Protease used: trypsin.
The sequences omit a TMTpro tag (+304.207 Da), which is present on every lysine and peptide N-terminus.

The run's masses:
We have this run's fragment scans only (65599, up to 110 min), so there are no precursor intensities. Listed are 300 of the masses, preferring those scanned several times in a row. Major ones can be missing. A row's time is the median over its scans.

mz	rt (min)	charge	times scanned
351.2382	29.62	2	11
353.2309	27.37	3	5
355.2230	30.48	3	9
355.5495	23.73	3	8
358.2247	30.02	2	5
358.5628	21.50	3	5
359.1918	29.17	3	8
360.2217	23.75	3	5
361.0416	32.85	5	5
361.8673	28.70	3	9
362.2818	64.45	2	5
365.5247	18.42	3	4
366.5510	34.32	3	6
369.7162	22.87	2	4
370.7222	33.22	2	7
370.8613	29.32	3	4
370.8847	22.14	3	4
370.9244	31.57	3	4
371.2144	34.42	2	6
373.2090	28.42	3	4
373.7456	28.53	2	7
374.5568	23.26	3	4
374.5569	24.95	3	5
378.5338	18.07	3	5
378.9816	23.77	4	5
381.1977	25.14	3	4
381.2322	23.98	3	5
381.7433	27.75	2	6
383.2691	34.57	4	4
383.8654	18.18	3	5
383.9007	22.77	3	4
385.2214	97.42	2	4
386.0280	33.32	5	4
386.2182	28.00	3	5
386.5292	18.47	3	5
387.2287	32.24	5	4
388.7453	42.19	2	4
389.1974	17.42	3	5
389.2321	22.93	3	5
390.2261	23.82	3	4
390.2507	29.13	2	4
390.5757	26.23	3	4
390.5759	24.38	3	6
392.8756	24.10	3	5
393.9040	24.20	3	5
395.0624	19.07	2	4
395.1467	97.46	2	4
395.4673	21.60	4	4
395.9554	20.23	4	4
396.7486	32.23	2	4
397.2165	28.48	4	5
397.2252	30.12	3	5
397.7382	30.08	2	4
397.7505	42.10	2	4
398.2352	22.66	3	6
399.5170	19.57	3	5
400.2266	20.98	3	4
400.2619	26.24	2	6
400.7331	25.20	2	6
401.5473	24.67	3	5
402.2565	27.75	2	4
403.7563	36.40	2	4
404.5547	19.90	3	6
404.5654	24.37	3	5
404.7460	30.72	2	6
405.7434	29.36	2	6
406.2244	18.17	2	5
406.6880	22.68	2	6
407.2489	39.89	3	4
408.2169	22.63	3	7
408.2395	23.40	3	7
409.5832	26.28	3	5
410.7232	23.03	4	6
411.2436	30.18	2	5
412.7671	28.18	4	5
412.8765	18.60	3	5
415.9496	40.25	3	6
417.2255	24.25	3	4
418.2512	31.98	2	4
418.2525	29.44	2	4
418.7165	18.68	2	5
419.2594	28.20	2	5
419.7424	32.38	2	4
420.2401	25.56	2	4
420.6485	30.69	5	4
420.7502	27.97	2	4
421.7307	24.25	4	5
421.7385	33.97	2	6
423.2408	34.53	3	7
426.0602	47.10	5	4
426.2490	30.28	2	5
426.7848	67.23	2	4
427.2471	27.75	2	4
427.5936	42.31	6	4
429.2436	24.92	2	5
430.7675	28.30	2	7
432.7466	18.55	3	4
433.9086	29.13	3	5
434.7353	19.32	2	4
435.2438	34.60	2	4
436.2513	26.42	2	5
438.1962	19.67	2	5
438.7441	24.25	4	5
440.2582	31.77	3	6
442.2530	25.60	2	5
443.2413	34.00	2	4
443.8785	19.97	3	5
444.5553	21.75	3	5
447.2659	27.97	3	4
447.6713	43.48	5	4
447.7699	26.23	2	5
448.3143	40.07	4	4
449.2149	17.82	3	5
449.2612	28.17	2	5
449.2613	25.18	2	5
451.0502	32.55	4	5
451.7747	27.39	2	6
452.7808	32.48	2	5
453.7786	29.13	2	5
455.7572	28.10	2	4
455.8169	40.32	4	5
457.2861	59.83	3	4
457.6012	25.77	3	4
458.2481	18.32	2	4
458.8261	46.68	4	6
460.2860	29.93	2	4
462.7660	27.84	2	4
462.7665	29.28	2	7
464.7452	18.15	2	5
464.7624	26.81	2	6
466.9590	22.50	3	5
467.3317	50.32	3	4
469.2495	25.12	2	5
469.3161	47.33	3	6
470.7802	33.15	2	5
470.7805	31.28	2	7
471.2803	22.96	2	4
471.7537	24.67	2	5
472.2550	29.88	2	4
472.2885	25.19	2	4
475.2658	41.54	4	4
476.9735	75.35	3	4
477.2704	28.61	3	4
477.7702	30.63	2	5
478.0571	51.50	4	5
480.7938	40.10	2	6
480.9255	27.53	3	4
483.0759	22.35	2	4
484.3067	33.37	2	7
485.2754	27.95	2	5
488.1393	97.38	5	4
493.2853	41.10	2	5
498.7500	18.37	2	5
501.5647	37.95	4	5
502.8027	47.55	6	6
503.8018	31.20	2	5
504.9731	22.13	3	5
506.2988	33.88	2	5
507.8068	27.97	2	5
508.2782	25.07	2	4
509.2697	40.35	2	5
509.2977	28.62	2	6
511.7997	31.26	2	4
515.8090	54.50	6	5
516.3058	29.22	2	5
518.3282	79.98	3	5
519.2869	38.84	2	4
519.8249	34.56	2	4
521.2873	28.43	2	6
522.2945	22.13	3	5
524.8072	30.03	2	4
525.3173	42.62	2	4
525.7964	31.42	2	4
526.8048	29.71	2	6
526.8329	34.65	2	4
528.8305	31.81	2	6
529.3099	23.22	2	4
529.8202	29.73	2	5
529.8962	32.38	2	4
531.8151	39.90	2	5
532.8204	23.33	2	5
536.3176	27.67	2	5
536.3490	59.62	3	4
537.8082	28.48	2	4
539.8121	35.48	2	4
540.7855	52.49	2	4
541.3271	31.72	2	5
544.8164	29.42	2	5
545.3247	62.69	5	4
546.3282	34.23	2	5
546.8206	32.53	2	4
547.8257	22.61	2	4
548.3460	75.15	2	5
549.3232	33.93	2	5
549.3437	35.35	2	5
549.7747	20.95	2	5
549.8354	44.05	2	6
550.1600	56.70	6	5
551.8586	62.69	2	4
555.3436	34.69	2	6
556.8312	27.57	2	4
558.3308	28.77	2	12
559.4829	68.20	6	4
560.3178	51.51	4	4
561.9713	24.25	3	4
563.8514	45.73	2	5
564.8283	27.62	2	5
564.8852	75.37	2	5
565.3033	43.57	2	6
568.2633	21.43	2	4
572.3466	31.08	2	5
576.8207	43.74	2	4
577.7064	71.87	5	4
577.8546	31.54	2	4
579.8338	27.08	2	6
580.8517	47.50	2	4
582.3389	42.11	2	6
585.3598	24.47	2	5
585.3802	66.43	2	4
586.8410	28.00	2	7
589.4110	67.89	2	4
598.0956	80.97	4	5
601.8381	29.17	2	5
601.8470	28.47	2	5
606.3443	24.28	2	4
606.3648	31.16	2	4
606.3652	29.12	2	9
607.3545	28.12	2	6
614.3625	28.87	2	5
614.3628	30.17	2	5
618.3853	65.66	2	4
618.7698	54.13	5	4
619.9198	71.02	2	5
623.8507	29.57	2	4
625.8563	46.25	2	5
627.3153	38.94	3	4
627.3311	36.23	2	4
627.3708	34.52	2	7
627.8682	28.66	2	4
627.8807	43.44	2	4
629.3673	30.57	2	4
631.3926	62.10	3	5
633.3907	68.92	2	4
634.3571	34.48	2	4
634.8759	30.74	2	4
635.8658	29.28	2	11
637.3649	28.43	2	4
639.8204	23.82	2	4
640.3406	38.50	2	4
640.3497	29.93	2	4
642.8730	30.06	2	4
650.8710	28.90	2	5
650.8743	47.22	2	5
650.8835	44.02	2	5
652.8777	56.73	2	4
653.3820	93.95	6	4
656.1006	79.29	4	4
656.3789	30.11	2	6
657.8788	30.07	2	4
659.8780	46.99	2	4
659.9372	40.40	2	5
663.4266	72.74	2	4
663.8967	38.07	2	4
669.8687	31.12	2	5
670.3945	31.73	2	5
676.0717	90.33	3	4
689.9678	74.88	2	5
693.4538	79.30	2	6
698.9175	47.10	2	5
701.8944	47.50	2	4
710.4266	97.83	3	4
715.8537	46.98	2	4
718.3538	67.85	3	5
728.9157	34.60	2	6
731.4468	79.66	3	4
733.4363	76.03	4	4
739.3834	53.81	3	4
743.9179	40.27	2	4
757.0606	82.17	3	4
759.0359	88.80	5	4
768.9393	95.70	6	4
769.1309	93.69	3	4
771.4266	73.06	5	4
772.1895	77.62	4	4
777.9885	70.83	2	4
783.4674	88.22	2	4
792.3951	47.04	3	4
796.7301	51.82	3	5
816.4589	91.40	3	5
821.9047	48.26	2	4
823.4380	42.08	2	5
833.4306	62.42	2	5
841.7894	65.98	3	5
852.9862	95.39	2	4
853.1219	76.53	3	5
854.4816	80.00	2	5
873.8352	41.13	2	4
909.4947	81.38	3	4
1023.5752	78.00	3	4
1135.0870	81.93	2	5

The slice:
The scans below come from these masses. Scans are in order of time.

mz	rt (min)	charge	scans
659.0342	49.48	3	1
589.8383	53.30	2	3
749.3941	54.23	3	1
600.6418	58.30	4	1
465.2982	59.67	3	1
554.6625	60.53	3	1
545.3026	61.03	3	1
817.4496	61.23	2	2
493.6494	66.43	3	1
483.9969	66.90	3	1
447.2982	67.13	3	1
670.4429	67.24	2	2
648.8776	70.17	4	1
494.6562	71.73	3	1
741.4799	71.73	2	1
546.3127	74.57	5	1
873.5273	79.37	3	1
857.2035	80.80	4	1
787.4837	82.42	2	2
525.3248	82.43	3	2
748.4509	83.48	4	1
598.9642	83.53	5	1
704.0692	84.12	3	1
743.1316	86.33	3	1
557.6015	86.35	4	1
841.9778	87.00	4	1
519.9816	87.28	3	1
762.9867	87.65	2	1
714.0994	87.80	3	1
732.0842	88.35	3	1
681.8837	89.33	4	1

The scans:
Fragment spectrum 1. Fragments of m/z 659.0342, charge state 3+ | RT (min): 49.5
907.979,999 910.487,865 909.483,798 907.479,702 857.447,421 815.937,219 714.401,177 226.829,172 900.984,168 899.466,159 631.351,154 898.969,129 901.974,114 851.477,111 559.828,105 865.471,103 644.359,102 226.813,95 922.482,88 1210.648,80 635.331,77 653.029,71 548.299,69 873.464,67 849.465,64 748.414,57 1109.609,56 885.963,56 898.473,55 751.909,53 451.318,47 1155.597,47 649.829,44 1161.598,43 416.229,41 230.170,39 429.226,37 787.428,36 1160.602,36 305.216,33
Peptide: GGESLTLRPEGTAGVAR
Confidence: 0.99
Fragment assignments: 305.216 whole tag | 429.226 y9^2+ | 548.299 b3 | 559.828 b8^2+ | 631.351 y7 | 635.331 b4 | 653.029 prec-H2O^3+ | 714.401 y14^2+ | 748.414 b5 | 751.909 b12^2+ | 787.428 b13^2+ | 815.937 b14^2+ | 849.465 b6 | 857.447 y9 | 865.471 b15^2+ | 900.984 b16^2+ | 1109.609 y11-NH3 | 1210.648 y12-NH3

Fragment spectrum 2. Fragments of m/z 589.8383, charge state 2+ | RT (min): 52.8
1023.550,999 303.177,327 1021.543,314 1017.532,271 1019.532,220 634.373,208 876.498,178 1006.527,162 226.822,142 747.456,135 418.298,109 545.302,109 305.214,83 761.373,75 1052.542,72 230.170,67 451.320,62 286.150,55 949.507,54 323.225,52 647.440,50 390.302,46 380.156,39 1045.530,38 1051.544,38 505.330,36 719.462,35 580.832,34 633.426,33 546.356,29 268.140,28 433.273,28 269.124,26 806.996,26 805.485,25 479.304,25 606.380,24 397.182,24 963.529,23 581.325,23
Peptide: LSELEQR
Confidence: 0.95
Fragment assignments: 286.150 y2-NH3 | 303.177 y2 | 305.214 whole tag | 390.302 a1 | 418.298 b1 | 505.330 b2 | 545.302 y4 | 580.832 prec-H2O^2+ | 581.325 prec-NH3^2+ | 606.380 a3 | 634.373 b3 | 719.462 a4 | 747.456 b4 | 761.373 y6 | 876.498 b5

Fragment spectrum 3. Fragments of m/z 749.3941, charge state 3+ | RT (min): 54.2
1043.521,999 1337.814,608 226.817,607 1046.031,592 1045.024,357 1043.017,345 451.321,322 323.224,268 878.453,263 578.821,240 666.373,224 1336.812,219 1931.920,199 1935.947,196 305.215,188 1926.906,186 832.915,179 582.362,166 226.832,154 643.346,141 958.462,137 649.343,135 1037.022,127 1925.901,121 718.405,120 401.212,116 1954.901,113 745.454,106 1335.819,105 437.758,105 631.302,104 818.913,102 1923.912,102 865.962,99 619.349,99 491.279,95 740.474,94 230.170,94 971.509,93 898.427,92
Peptide: ADNIRNPAESYEMK
Confidence: 0.99
Fragment assignments: 305.215 whole tag | 437.758 b5^2+ | 451.321 y1 | 491.279 b2 | 578.821 b8^2+ | 582.362 y2 | 643.346 b9^2+ | 718.405 b4 | 832.915 b12^2+ | 878.453 y12^2+ | 898.427 b13^2+

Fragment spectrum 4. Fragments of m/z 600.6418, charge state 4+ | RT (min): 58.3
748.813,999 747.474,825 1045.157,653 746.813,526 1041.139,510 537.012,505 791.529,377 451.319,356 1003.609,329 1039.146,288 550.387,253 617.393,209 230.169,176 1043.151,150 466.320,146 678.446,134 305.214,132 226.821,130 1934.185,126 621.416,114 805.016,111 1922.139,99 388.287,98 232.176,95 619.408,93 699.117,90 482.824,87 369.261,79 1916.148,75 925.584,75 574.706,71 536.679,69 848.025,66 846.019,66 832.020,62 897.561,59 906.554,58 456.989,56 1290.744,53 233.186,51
Peptide: KLNKPDLQVK
Confidence: 0.99
Fragment assignments: 305.214 whole tag | 369.261 b1^2+ | 451.319 y1 | 466.320 b4^3+ | 482.824 b3^2+ | 537.012 b6^3+ | 550.387 y2 | 574.706 b7^3+ | 617.393 b8^3+ | 678.446 y3 | 791.529 y4 | 805.016 b6^2+ | 832.020 y9^2+ | 906.554 y5 | 925.584 b8^2+ | 1003.609 y6

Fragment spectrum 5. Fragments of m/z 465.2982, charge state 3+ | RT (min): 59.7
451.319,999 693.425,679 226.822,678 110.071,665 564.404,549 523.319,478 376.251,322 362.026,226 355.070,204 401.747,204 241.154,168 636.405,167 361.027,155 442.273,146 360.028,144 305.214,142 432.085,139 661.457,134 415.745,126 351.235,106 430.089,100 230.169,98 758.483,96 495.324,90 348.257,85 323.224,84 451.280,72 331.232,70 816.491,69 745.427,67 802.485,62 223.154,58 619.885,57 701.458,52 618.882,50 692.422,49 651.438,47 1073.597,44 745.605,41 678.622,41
Peptide: AFIGHIK
Confidence: 0.99
Fragment assignments: 110.071 H immonium | 305.214 whole tag | 348.257 a1 | 351.235 y3^2+ | 376.251 b1 | 415.745 b5^2+ | 451.319 y1 | 495.324 a2 | 523.319 b2 | 564.404 y2 | 636.405 b3 | 693.425 b4 | 701.458 y3 | 758.483 y4

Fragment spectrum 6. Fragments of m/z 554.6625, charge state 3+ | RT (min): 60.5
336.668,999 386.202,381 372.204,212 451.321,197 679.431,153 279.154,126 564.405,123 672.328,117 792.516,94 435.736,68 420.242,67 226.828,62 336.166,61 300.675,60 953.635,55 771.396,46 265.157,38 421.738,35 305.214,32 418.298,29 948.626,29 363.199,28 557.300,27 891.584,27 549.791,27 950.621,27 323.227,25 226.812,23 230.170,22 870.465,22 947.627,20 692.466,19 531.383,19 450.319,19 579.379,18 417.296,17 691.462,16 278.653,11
Peptide: DHDVVIDIK
Confidence: 0.99
Fragment assignments: 279.154 b2^2+ | 305.214 whole tag | 336.668 b3^2+ | 386.202 b4^2+ | 420.242 b1 | 435.736 b5^2+ | 451.321 y1 | 549.791 b7^2+ | 557.300 b2 | 564.405 y2 | 672.328 b3 | 679.431 y3 | 771.396 b4 | 792.516 y4 | 870.465 b5 | 891.584 y5

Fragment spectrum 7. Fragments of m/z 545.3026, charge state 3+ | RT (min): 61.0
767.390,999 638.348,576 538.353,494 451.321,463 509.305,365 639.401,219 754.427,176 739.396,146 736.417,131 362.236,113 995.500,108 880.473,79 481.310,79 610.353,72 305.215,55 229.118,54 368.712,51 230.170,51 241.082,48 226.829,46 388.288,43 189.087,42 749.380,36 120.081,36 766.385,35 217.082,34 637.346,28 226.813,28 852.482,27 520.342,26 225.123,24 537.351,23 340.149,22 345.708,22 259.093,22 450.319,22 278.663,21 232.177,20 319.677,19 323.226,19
Peptide: GFEELDTSK
Confidence: 0.99
Fragment assignments: 120.081 F immonium | 189.087 int. TS | 217.082 int. DT | 229.118 int. LD | 241.082 int. EE-H2O | 259.093 int. EE | 305.215 whole tag | 362.236 b1 | 368.712 y4-H2O^2+ | 451.321 y1 | 481.310 a2 | 509.305 b2 | 520.342 y2-H2O | 538.353 y2 | 610.353 a3 | 638.348 b3 | 639.401 y3 | 736.417 y4-H2O | 739.396 a4 | 749.380 b4-H2O | 754.427 y4 | 767.390 b4 | 852.482 a5 | 880.473 b5 | 995.500 b6

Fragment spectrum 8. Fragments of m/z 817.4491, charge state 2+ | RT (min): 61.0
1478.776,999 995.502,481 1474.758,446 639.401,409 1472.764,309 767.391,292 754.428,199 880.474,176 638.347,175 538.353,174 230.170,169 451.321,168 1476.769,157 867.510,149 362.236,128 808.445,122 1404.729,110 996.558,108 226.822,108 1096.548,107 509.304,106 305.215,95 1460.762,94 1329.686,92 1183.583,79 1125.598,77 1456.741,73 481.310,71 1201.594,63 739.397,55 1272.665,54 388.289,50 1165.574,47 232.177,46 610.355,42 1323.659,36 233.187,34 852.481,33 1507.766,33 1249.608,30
The same neutral mass as scan 7, in a different charge state and at about the same time. The peaks in common include scan 7's b3, b4, b5, b6, y1, y2, y3 and y4.
Peptide: GFEELDTSK
Confidence: 0.99
Fragment assignments: 305.215 whole tag | 362.236 b1 | 451.321 y1 | 481.310 a2 | 509.304 b2 | 538.353 y2 | 610.355 a3 | 638.347 b3 | 639.401 y3 | 739.397 a4 | 754.428 y4 | 767.391 b4 | 808.445 prec-H2O^2+ | 852.481 a5 | 867.510 y5 | 880.474 b5 | 995.502 b6 | 996.558 y6 | 1096.548 b7 | 1125.598 y7 | 1165.574 b8-H2O | 1183.583 b8 | 1272.665 y8

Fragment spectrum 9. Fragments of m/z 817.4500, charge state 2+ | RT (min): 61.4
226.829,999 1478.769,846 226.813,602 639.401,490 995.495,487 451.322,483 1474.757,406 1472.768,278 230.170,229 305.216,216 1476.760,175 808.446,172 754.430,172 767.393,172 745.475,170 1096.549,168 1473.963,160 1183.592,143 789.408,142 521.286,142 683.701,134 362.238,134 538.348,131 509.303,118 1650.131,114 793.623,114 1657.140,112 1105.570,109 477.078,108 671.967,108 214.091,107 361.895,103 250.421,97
Same neutral mass as scan 7, in a different charge state and at about the same time. Shared peaks include scan 7's b1, b2, b4, b6, y1, y2, y3 and y4.
Peptide: GFEELDTSK
Confidence: 0.99
Fragment assignments: 305.216 whole tag | 362.238 b1 | 451.322 y1 | 509.303 b2 | 538.348 y2 | 639.401 y3 | 754.430 y4 | 767.393 b4 | 808.446 prec-H2O^2+ | 995.495 b6 | 1096.549 b7 | 1183.592 b8

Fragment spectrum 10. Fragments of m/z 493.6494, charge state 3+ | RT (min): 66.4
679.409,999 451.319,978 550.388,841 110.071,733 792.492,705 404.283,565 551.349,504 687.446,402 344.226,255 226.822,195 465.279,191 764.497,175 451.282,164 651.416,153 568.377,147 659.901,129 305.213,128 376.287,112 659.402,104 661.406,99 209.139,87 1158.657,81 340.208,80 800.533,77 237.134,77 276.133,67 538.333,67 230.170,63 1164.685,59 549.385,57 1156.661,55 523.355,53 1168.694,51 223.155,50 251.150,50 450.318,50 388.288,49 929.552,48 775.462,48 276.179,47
Peptide: VFQLHVK
Confidence: 0.99
Fragment assignments: 110.071 H immonium | 209.139 int. HV-CO | 223.155 int. LH-CO | 237.134 int. HV | 251.150 int. LH | 276.133 int. FQ | 305.213 whole tag | 344.226 y3^2+ | 376.287 a1 | 404.283 b1 | 451.319 y1 | 465.279 b5^2+ | 523.355 a2 | 538.333 y6^2+ | 550.388 y2 | 551.349 b2 | 651.416 a3 | 679.409 b3 | 687.446 y3 | 764.497 a4 | 775.462 b4-NH3 | 792.492 b4 | 800.533 y4 | 929.552 b5

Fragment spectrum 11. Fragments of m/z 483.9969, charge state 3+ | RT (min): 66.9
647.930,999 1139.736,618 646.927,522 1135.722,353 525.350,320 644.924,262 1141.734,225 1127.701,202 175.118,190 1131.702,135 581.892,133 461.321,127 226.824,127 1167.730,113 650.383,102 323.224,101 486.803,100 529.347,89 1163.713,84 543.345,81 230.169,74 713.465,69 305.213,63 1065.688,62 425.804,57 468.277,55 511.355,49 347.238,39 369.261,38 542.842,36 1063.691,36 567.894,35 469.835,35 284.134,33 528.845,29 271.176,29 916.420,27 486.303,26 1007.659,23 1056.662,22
Peptide: KLAQLLR
Confidence: 0.90
Fragment assignments: 175.118 y1 | 271.176 y2-NH3 | 305.213 whole tag | 369.261 b1^2+ | 425.804 b2^2+ | 461.321 b3^2+ | 525.350 b4^2+ | 529.347 y4 | 581.892 b5^2+ | 713.465 y6

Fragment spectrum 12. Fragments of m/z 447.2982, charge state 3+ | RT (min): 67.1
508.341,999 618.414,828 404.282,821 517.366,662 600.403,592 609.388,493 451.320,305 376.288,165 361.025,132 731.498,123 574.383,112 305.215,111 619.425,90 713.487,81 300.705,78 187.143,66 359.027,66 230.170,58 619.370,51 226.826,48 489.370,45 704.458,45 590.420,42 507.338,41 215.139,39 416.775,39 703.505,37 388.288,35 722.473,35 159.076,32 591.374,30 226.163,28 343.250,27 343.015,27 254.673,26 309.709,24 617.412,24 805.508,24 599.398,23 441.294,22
Peptide: VITLTGK
Confidence: 0.99
Fragment assignments: 159.076 int. TG | 187.143 int. IT-CO | 215.139 int. IT | 226.163 y1^2+ | 254.673 y2^2+ | 305.215 whole tag | 376.288 a1 | 404.282 b1 | 441.294 prec-H2O^3+ | 451.320 y1 | 489.370 a2 | 508.341 y2 | 517.366 b2 | 590.420 a3 | 591.374 y3-H2O | 600.403 b3-H2O | 609.388 y3 | 618.414 b3 | 703.505 a4 | 704.458 y4-H2O | 713.487 b4-H2O | 722.473 y4 | 731.498 b4 | 805.508 y5-H2O

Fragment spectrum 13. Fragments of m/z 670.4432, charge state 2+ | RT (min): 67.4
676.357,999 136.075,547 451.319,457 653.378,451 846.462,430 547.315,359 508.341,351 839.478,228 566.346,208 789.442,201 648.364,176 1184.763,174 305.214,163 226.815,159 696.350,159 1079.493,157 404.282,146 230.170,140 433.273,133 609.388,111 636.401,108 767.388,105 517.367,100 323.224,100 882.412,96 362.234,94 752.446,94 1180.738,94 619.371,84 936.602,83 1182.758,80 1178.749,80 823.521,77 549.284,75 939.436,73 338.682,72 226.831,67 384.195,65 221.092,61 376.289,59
Same neutral mass as scan 12, at another charge and at about the same time. Shared peaks include that scan's b1, b2, y1, y2 and y3.
Peptide: VITLTGK
Confidence: 0.98
Fragment assignments: 305.214 whole tag | 376.289 a1 | 404.282 b1 | 451.319 y1 | 508.341 y2 | 517.367 b2 | 609.388 y3 | 823.521 y5 | 936.602 y6
Further peaks fit a co-eluting peptide: DEFADGASYLQGK (3+, m/z 670.35): 549.284 b2 | 636.401 y3 | 696.350 b3 | 767.388 b4 | 882.412 b5 | 939.436 b6

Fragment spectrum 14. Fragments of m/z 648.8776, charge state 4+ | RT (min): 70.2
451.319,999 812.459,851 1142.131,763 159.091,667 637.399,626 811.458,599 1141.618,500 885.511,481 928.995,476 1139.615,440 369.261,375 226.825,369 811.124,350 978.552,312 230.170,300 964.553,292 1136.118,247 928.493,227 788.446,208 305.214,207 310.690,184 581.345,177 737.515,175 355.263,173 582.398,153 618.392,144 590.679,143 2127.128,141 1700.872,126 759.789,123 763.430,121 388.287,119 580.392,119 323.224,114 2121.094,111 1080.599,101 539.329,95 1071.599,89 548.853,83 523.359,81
Peptide: KPYVRPMTSTWWK
Confidence: 0.90
Fragment assignments: 159.091 W immonium | 305.214 whole tag | 310.690 y2-NH3^2+ | 369.261 b1^2+ | 451.319 y1 | 548.853 b4^2+ | 590.679 b10^3+ | 618.392 b5-NH3^2+ | 637.399 y2 | 737.515 b1 | 885.511 b10^2+ | 928.493 y12^2+ | 928.995 y12^2+ 13C | 978.552 b11^2+ | 1071.599 b12^2+

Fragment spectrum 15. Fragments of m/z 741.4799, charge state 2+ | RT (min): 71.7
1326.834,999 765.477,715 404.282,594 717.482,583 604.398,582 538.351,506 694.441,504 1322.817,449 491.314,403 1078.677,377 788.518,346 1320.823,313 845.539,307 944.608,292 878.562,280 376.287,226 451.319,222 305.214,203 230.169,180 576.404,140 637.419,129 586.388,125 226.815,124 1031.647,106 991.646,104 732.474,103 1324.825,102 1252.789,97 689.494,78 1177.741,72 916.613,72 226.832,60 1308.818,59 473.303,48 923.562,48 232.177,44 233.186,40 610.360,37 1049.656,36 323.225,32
Peptide: VSLIAGVSK
Confidence: 0.99
Fragment assignments: 305.214 whole tag | 376.287 a1 | 404.282 b1 | 451.319 y1 | 473.303 b2-H2O | 491.314 b2 | 538.351 y2 | 576.404 a3 | 586.388 b3-H2O | 604.398 b3 | 637.419 y3 | 694.441 y4 | 717.482 b4 | 732.474 prec-H2O^2+ | 765.477 y5 | 788.518 b5 | 845.539 b6 | 878.562 y6 | 916.613 a7 | 944.608 b7 | 991.646 y7 | 1031.647 b8 | 1078.677 y8

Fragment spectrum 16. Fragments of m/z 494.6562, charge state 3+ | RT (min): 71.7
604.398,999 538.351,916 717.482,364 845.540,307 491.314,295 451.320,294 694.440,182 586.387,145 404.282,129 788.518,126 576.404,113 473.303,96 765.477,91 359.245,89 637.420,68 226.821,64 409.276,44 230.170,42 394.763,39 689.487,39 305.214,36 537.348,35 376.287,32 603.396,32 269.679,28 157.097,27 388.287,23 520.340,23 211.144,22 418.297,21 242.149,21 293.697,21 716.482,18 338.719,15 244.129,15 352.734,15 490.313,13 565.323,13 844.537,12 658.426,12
The same neutral mass as scan 15, at another charge and at about the same time. Shared peaks include that scan's b4, b5, b6, y1, y2, y3, y4 and y5.
Peptide: VSLIAGVSK
Confidence: 0.99
Fragment assignments: 157.097 int. GV | 242.149 int. IAG | 244.129 int. GVS | 269.679 y2^2+ | 305.214 whole tag | 338.719 y4-H2O^2+ | 376.287 a1 | 404.282 b1 | 451.320 y1 | 473.303 b2-H2O | 491.314 b2 | 520.340 y2-H2O | 538.351 y2 | 576.404 a3 | 586.387 b3-H2O | 604.398 b3 | 637.420 y3 | 689.487 a4 | 694.440 y4 | 717.482 b4 | 765.477 y5 | 788.518 b5 | 845.540 b6

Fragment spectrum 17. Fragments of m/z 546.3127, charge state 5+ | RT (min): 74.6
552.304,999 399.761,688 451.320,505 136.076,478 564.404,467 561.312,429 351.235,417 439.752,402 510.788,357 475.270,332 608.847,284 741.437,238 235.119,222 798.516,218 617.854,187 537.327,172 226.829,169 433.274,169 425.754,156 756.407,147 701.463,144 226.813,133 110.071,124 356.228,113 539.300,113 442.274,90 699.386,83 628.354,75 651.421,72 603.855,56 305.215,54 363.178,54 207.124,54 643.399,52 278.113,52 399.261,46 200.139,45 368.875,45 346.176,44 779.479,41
Peptide: HWLHAATLYNIAAYPHLK
Confidence: 0.99
Fragment assignments: 110.071 H immonium | 136.076 Y immonium | 207.124 int. PH-CO | 235.119 int. PH | 278.113 int. YN | 305.215 whole tag | 351.235 y3^2+ | 399.761 y4^2+ | 439.752 b4^2+ | 442.274 b1 | 451.320 y1 | 475.270 b5^2+ | 510.788 b6^2+ | 552.304 b7-H2O^2+ | 561.312 b7^2+ | 564.404 y2 | 608.847 b8-H2O^2+ | 617.854 b8^2+ | 628.354 b2 | 699.386 b9^2+ | 701.463 y3 | 741.437 b3 | 756.407 b10^2+ | 798.516 y4

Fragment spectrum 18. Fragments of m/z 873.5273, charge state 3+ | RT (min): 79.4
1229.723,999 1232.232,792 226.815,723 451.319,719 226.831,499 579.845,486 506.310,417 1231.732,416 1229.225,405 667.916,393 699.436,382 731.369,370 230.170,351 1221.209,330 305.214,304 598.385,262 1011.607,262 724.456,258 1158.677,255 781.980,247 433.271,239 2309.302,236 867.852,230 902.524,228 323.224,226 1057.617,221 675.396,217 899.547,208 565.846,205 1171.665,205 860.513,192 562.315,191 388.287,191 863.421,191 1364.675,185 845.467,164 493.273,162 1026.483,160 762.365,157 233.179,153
Peptide: QELLNKINGTTVTFK
Confidence: 0.99
Fragment assignments: 305.214 whole tag | 433.271 b1 | 451.319 y1 | 562.315 b2 | 598.385 y2 | 667.916 b6^2+ | 675.396 b3 | 699.436 y3 | 724.456 b7^2+ | 860.513 b10^2+ | 867.852 prec-NH3^3+ | 899.547 y5 | 902.524 b5 | 1057.617 y7 | 1171.665 y8

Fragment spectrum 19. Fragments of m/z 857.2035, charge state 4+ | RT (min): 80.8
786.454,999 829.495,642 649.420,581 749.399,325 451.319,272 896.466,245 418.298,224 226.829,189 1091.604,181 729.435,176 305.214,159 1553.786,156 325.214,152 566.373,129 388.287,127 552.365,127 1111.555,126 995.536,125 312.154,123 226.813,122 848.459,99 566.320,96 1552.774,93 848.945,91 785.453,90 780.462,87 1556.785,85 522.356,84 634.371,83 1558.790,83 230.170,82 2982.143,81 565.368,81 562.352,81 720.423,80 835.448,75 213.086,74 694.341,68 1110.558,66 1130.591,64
Peptide: ETVDFVDNYDGTEKIPDVMPTK
Confidence: 0.99
Fragment assignments: 305.214 whole tag | 312.154 int. PDV | 325.214 y3^2+ | 451.319 y1 | 552.365 y2 | 634.371 b3 | 649.420 y3 | 720.423 int. GTEK | 749.399 b4 | 780.462 y4 | 896.466 b5 | 995.536 b6 | 1091.604 y7 | 1110.558 b7 | 1111.555 b14^2+

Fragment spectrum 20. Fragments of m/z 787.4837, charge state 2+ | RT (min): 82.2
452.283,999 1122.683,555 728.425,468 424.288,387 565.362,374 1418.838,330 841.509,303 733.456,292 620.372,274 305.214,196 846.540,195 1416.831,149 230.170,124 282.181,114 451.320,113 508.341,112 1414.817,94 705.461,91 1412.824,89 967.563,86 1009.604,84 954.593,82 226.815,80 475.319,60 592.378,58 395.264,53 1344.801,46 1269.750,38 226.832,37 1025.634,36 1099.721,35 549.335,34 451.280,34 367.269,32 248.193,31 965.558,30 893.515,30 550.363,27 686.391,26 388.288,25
Peptide: FPAIIYGGK
Confidence: 0.99
Fragment assignments: 282.181 int. PAI | 305.214 whole tag | 395.264 int. PAII | 424.288 a1 | 451.320 y1 | 452.283 b1 | 508.341 y2 | 549.335 b2 | 565.362 y3 | 592.378 a3 | 620.372 b3 | 705.461 a4 | 728.425 y4 | 733.456 b4 | 841.509 y5 | 846.540 b5 | 954.593 y6 | 1009.604 b6 | 1025.634 y7 | 1122.683 y8

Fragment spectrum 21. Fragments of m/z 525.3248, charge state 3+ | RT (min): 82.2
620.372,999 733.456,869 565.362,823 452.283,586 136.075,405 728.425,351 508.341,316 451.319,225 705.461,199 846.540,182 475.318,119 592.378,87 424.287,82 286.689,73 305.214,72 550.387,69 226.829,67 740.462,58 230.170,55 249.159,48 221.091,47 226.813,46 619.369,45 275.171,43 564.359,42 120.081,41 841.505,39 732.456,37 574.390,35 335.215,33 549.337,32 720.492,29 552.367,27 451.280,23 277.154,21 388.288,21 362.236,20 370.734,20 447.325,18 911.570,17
Same neutral mass as scan 20, in a different charge state and at about the same time. Recurring here: scan 20's b3, b4, b5, y1, y2, y3, y4 and y5.
Peptide: FPAIIYGGK
Confidence: 0.99
Fragment assignments: 120.081 F immonium | 136.075 Y immonium | 221.091 int. YG | 249.159 int. IY-CO | 277.154 int. IY | 305.214 whole tag | 424.287 a1 | 451.319 y1 | 452.283 b1 | 508.341 y2 | 549.337 b2 | 565.362 y3 | 592.378 a3 | 620.372 b3 | 705.461 a4 | 728.425 y4 | 733.456 b4 | 841.505 y5 | 846.540 b5

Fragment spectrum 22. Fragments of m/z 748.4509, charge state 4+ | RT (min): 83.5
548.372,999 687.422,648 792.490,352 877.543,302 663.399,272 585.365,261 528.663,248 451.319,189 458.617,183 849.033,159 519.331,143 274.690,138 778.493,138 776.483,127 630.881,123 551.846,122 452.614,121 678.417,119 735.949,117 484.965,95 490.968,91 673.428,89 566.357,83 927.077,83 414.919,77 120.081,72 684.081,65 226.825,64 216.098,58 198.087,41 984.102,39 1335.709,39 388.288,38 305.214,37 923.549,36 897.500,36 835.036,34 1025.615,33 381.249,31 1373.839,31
Peptide: LKHDGTLPIIGVNTFIDPK
Confidence: 0.99
Fragment assignments: 120.081 F immonium | 198.087 int. NT-H2O | 216.098 int. NT | 274.690 y2^2+ | 305.214 whole tag | 381.249 int. PIIG | 451.319 y1 | 458.617 b7^3+ | 490.968 b8^3+ | 528.663 b9^3+ | 548.372 y2 | 551.846 b4^2+ | 566.357 b10^3+ | 585.365 b11^3+ | 630.881 b6^2+ | 663.399 y3 | 678.417 b7-H2O^2+ | 687.422 b7^2+ | 735.949 b8^2+ | 776.483 y4 | 792.490 b9^2+ | 849.033 b10^2+ | 877.543 b11^2+ | 923.549 y5 | 927.077 b12^2+ | 984.102 b13^2+ | 1025.615 b14-H2O^2+ | 1373.839 b7

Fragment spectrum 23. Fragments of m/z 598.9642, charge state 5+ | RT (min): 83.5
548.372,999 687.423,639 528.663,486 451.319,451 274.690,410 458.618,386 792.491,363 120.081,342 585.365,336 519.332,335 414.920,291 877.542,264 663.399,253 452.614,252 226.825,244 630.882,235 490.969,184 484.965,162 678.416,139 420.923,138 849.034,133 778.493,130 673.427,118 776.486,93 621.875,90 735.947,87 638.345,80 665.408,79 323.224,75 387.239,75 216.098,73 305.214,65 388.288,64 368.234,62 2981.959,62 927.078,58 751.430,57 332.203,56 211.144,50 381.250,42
The same neutral mass as scan 22, at another charge and at about the same time. Recurring here: scan 22's b11^2+, b11^3+, b12^2+, y1, y2, y2^2+, y3 and y4.
Peptide: LKHDGTLPIIGVNTFIDPK
Confidence: 0.99
Fragment assignments: 120.081 F immonium | 211.144 int. LP | 216.098 int. NT | 274.690 y2^2+ | 305.214 whole tag | 332.203 y3^2+ | 368.234 b4^3+ | 381.250 int. PIIG | 387.239 b5^3+ | 420.923 b6^3+ | 451.319 y1 | 458.618 b7^3+ | 490.969 b8^3+ | 528.663 b9^3+ | 548.372 y2 | 585.365 b11^3+ | 621.875 b6-H2O^2+ | 630.882 b6^2+ | 663.399 y3 | 678.416 b7-H2O^2+ | 687.423 b7^2+ | 735.947 b8^2+ | 776.486 y4 | 792.491 b9^2+ | 849.034 b10^2+ | 877.542 b11^2+ | 927.078 b12^2+

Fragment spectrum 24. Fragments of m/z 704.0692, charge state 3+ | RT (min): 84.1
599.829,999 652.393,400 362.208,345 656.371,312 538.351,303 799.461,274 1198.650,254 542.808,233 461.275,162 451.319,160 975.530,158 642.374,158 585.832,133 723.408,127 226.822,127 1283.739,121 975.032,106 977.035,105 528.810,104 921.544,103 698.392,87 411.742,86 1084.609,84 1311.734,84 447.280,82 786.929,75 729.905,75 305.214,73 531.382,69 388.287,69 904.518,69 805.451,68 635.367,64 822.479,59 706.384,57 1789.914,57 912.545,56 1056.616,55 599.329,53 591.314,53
Peptide: RFDVVYNLFNSK
Confidence: 0.99
Fragment assignments: 305.214 whole tag | 362.208 b3^2+ | 411.742 b4^2+ | 451.319 y1 | 461.275 b5^2+ | 538.351 y2 | 542.808 b6^2+ | 591.314 b7-NH3^2+ | 599.829 b7^2+ | 635.367 y3-NH3 | 652.393 y3 | 656.371 b8^2+ | 698.392 prec-NH3^3+ | 706.384 b3-NH3 | 723.408 b3 | 729.905 b9^2+ | 786.929 b10^2+ | 799.461 y4 | 805.451 b4-NH3 | 822.479 b4 | 904.518 b5-NH3 | 912.545 y5 | 921.544 b5 | 1056.616 a6 | 1084.609 b6 | 1198.650 b7 | 1283.739 a8 | 1311.734 b8

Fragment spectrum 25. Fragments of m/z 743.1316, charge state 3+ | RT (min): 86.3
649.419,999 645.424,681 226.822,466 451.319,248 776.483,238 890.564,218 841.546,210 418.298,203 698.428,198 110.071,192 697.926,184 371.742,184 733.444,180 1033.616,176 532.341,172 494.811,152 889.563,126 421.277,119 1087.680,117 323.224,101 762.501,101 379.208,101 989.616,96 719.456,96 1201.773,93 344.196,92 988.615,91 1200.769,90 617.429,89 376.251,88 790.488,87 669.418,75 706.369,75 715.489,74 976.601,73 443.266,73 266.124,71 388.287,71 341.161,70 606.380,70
Peptide: AVGIPVFVLHGAIPTK
Confidence: 0.99
Fragment assignments: 110.071 H immonium | 266.124 int. HGA | 344.196 int. PVF | 376.251 b1 | 379.208 int. LHGA | 443.266 int. PVFV | 451.319 y1 | 532.341 b3 | 617.429 a4 | 645.424 b4 | 649.419 y3 | 669.418 b10^2+ | 697.926 b11^2+ | 698.428 b11^2+ 13C | 733.444 b12^2+ | 762.501 y4 | 841.546 b6 | 890.564 y6 | 988.615 b7 | 989.616 b7 13C | 1087.680 b8 | 1200.769 b9 | 1201.773 b9 13C

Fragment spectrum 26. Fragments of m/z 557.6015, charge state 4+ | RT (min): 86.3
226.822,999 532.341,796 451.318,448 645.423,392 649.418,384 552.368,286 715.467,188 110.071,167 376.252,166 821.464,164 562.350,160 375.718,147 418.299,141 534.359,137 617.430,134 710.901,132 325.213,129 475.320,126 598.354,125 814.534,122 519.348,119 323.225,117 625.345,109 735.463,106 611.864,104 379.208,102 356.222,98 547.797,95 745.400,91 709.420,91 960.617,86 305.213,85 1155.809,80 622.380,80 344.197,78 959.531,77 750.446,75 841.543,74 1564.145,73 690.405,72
Same neutral mass as scan 25, in a different charge state and at about the same time. Recurring here: scan 25's b1, b3, b4, b6, y1 and y3.
Peptide: AVGIPVFVLHGAIPTK
Confidence: 0.99
Fragment assignments: 110.071 H immonium | 305.213 whole tag | 325.213 y3^2+ | 344.197 int. PVF | 376.252 b1 | 379.208 int. LHGA | 451.318 y1 | 475.320 b2 | 532.341 b3 | 534.359 y2-H2O | 552.368 y2 | 617.430 a4 | 645.423 b4 | 649.418 y3 | 841.543 b6

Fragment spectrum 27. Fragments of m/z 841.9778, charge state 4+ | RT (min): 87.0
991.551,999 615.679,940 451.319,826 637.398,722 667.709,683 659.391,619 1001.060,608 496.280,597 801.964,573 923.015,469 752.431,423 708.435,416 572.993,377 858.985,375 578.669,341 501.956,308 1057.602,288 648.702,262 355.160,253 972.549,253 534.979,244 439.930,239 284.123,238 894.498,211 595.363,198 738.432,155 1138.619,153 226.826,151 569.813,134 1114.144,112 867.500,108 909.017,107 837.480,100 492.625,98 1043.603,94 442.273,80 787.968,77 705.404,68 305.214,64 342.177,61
Peptide: HSDKIQWVNQVGLLFPGEAWK
Confidence: 0.99
Fragment assignments: 284.123 int. PGE | 305.214 whole tag | 342.177 int. VNQ | 355.160 int. PGEA | 439.930 b6^3+ | 442.273 b1 | 451.319 y1 | 496.280 y6^2+ | 501.956 b7^3+ | 534.979 b8^3+ | 569.813 y7^2+ | 572.993 b9^3+ | 595.363 b5^2+ | 615.679 b10^3+ | 637.398 y2 | 648.702 b11^3+ | 659.391 b6^2+ | 667.709 b12^3+ | 705.404 b13^3+ | 708.435 y3 | 752.431 b7^2+ | 801.964 b8^2+ | 837.480 y4 | 858.985 b9^2+ | 894.498 y5 | 923.015 b10^2+ | 972.549 b11^2+ | 991.551 y6 | 1001.060 b12^2+ | 1057.602 b13^2+ | 1114.144 b14^2+ | 1138.619 y7

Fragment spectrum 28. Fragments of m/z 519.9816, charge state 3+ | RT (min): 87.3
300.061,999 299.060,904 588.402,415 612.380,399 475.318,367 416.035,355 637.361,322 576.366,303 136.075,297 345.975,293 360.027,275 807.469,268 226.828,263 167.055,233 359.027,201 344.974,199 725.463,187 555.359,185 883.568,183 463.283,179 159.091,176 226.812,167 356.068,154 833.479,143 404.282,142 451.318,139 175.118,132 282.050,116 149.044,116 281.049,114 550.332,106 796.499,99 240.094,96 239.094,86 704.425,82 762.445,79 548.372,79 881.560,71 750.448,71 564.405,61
Peptide: VALYGISYLVR
Confidence: 0.99
Fragment assignments: 136.075 Y immonium | 175.118 y1 | 404.282 b1 | 475.318 b2 | 550.332 y4 | 588.402 b3 | 637.361 y5 | 750.448 y6 | 807.469 y7

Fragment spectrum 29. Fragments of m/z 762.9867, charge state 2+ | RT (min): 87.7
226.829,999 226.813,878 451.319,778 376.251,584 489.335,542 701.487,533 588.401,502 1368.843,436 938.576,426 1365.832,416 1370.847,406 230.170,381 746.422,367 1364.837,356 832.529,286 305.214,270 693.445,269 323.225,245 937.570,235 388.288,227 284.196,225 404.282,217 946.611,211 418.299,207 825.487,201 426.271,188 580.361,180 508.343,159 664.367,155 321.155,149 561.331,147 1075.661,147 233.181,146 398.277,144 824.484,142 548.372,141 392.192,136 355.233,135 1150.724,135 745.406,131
Peptide: ALVLMLEK
Confidence: 0.99
Fragment assignments: 305.214 whole tag | 376.251 b1 | 451.319 y1 | 489.335 b2 | 580.361 y2 | 588.401 b3 | 693.445 y3 | 701.487 b4 | 824.484 y4 | 832.529 b5 | 937.570 y5

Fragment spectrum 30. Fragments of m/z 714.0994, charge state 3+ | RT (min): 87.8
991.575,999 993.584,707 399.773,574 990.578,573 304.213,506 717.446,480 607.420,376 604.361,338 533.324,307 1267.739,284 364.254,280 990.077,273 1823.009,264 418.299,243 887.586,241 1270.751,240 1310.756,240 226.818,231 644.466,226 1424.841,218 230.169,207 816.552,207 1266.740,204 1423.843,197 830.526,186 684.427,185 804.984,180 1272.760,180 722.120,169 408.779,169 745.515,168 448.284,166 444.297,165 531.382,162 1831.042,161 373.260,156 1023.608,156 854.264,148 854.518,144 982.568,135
Peptide: IDAIISSLSITDKR
Confidence: 0.99
Fragment assignments: 304.213 y2^2+ | 418.299 b1 | 533.324 b2 | 604.361 b3 | 607.420 y2 | 717.446 b4 | 830.526 b5 | 1023.608 y6 | 1310.756 y9 | 1423.843 y10 | 1424.841 y10 13C

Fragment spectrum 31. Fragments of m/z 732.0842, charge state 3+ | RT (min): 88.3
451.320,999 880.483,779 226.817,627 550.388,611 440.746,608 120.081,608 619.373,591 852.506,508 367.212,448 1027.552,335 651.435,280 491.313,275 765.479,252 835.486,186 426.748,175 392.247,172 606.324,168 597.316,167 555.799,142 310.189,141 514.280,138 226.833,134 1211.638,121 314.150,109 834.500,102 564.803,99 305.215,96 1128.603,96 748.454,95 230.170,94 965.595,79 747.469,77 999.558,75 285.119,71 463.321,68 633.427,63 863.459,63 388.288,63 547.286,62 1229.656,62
Peptide: SVQNFFTTLSNTVK
Confidence: 0.99
Fragment assignments: 120.081 F immonium | 305.215 whole tag | 392.247 b1 | 451.320 y1 | 463.321 a2 | 491.313 b2 | 550.388 y2 | 619.373 b3 | 633.427 y3-H2O | 651.435 y3 | 747.469 y4-H2O | 748.454 y4-NH3 | 765.479 y4 | 834.500 y5-H2O | 835.486 y5-NH3 | 852.506 y5 | 863.459 b5-NH3 | 880.483 b5 | 965.595 y6 | 999.558 a6 | 1027.552 b6 | 1128.603 b7 | 1211.638 b8-H2O | 1229.656 b8

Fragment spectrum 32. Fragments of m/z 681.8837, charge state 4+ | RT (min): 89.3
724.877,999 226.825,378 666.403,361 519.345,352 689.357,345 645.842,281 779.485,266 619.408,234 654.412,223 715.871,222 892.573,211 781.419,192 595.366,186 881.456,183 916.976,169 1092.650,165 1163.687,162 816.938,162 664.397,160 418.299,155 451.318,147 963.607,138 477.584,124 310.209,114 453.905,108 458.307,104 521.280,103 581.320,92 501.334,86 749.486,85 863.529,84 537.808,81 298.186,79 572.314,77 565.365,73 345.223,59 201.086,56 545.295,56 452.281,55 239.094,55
Peptide: RPMAVGTGSESAIAEALLAHLGLR
Confidence: 0.99
Fragment assignments: 201.086 int. AE | 298.186 y5^2+ | 345.223 y3 | 458.307 y4 | 537.808 b8^2+ | 572.314 b9-H2O^2+ | 581.320 b9^2+ | 595.366 y5 | 645.842 b10^2+ | 666.403 y6 | 689.357 b11^2+ | 715.871 b12-H2O^2+ | 724.877 b12^2+ | 779.485 y7 | 781.419 b13^2+ | 816.938 b14^2+ | 881.456 b15^2+ | 892.573 y8 | 916.976 b16^2+ | 963.607 y9 | 1092.650 y10 | 1163.687 y11

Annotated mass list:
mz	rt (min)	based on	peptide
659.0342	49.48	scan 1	GGESLTLRPEGTAGVAR
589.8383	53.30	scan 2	LSELEQR
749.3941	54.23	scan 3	ADNIRNPAESYEMK
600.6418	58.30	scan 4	KLNKPDLQVK
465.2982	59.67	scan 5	AFIGHIK
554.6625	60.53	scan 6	DHDVVIDIK
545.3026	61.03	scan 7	GFEELDTSK
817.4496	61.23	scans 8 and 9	GFEELDTSK
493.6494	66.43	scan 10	VFQLHVK
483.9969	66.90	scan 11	KLAQLLR
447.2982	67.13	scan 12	VITLTGK
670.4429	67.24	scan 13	VITLTGK
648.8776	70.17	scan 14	KPYVRPMTSTWWK
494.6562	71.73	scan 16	VSLIAGVSK
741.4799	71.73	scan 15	VSLIAGVSK
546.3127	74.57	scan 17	HWLHAATLYNIAAYPHLK
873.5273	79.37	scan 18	QELLNKINGTTVTFK
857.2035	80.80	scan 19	ETVDFVDNYDGTEKIPDVMPTK
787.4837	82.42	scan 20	FPAIIYGGK
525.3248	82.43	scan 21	FPAIIYGGK
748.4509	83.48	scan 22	LKHDGTLPIIGVNTFIDPK
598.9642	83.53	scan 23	LKHDGTLPIIGVNTFIDPK
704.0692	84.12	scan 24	RFDVVYNLFNSK
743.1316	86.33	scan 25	AVGIPVFVLHGAIPTK
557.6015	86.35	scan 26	AVGIPVFVLHGAIPTK
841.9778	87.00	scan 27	HSDKIQWVNQVGLLFPGEAWK
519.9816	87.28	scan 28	VALYGISYLVR
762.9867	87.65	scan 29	ALVLMLEK
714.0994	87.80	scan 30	IDAIISSLSITDKR
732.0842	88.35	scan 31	SVQNFFTTLSNTVK
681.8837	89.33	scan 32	RPMAVGTGSESAIAEALLAHLGLR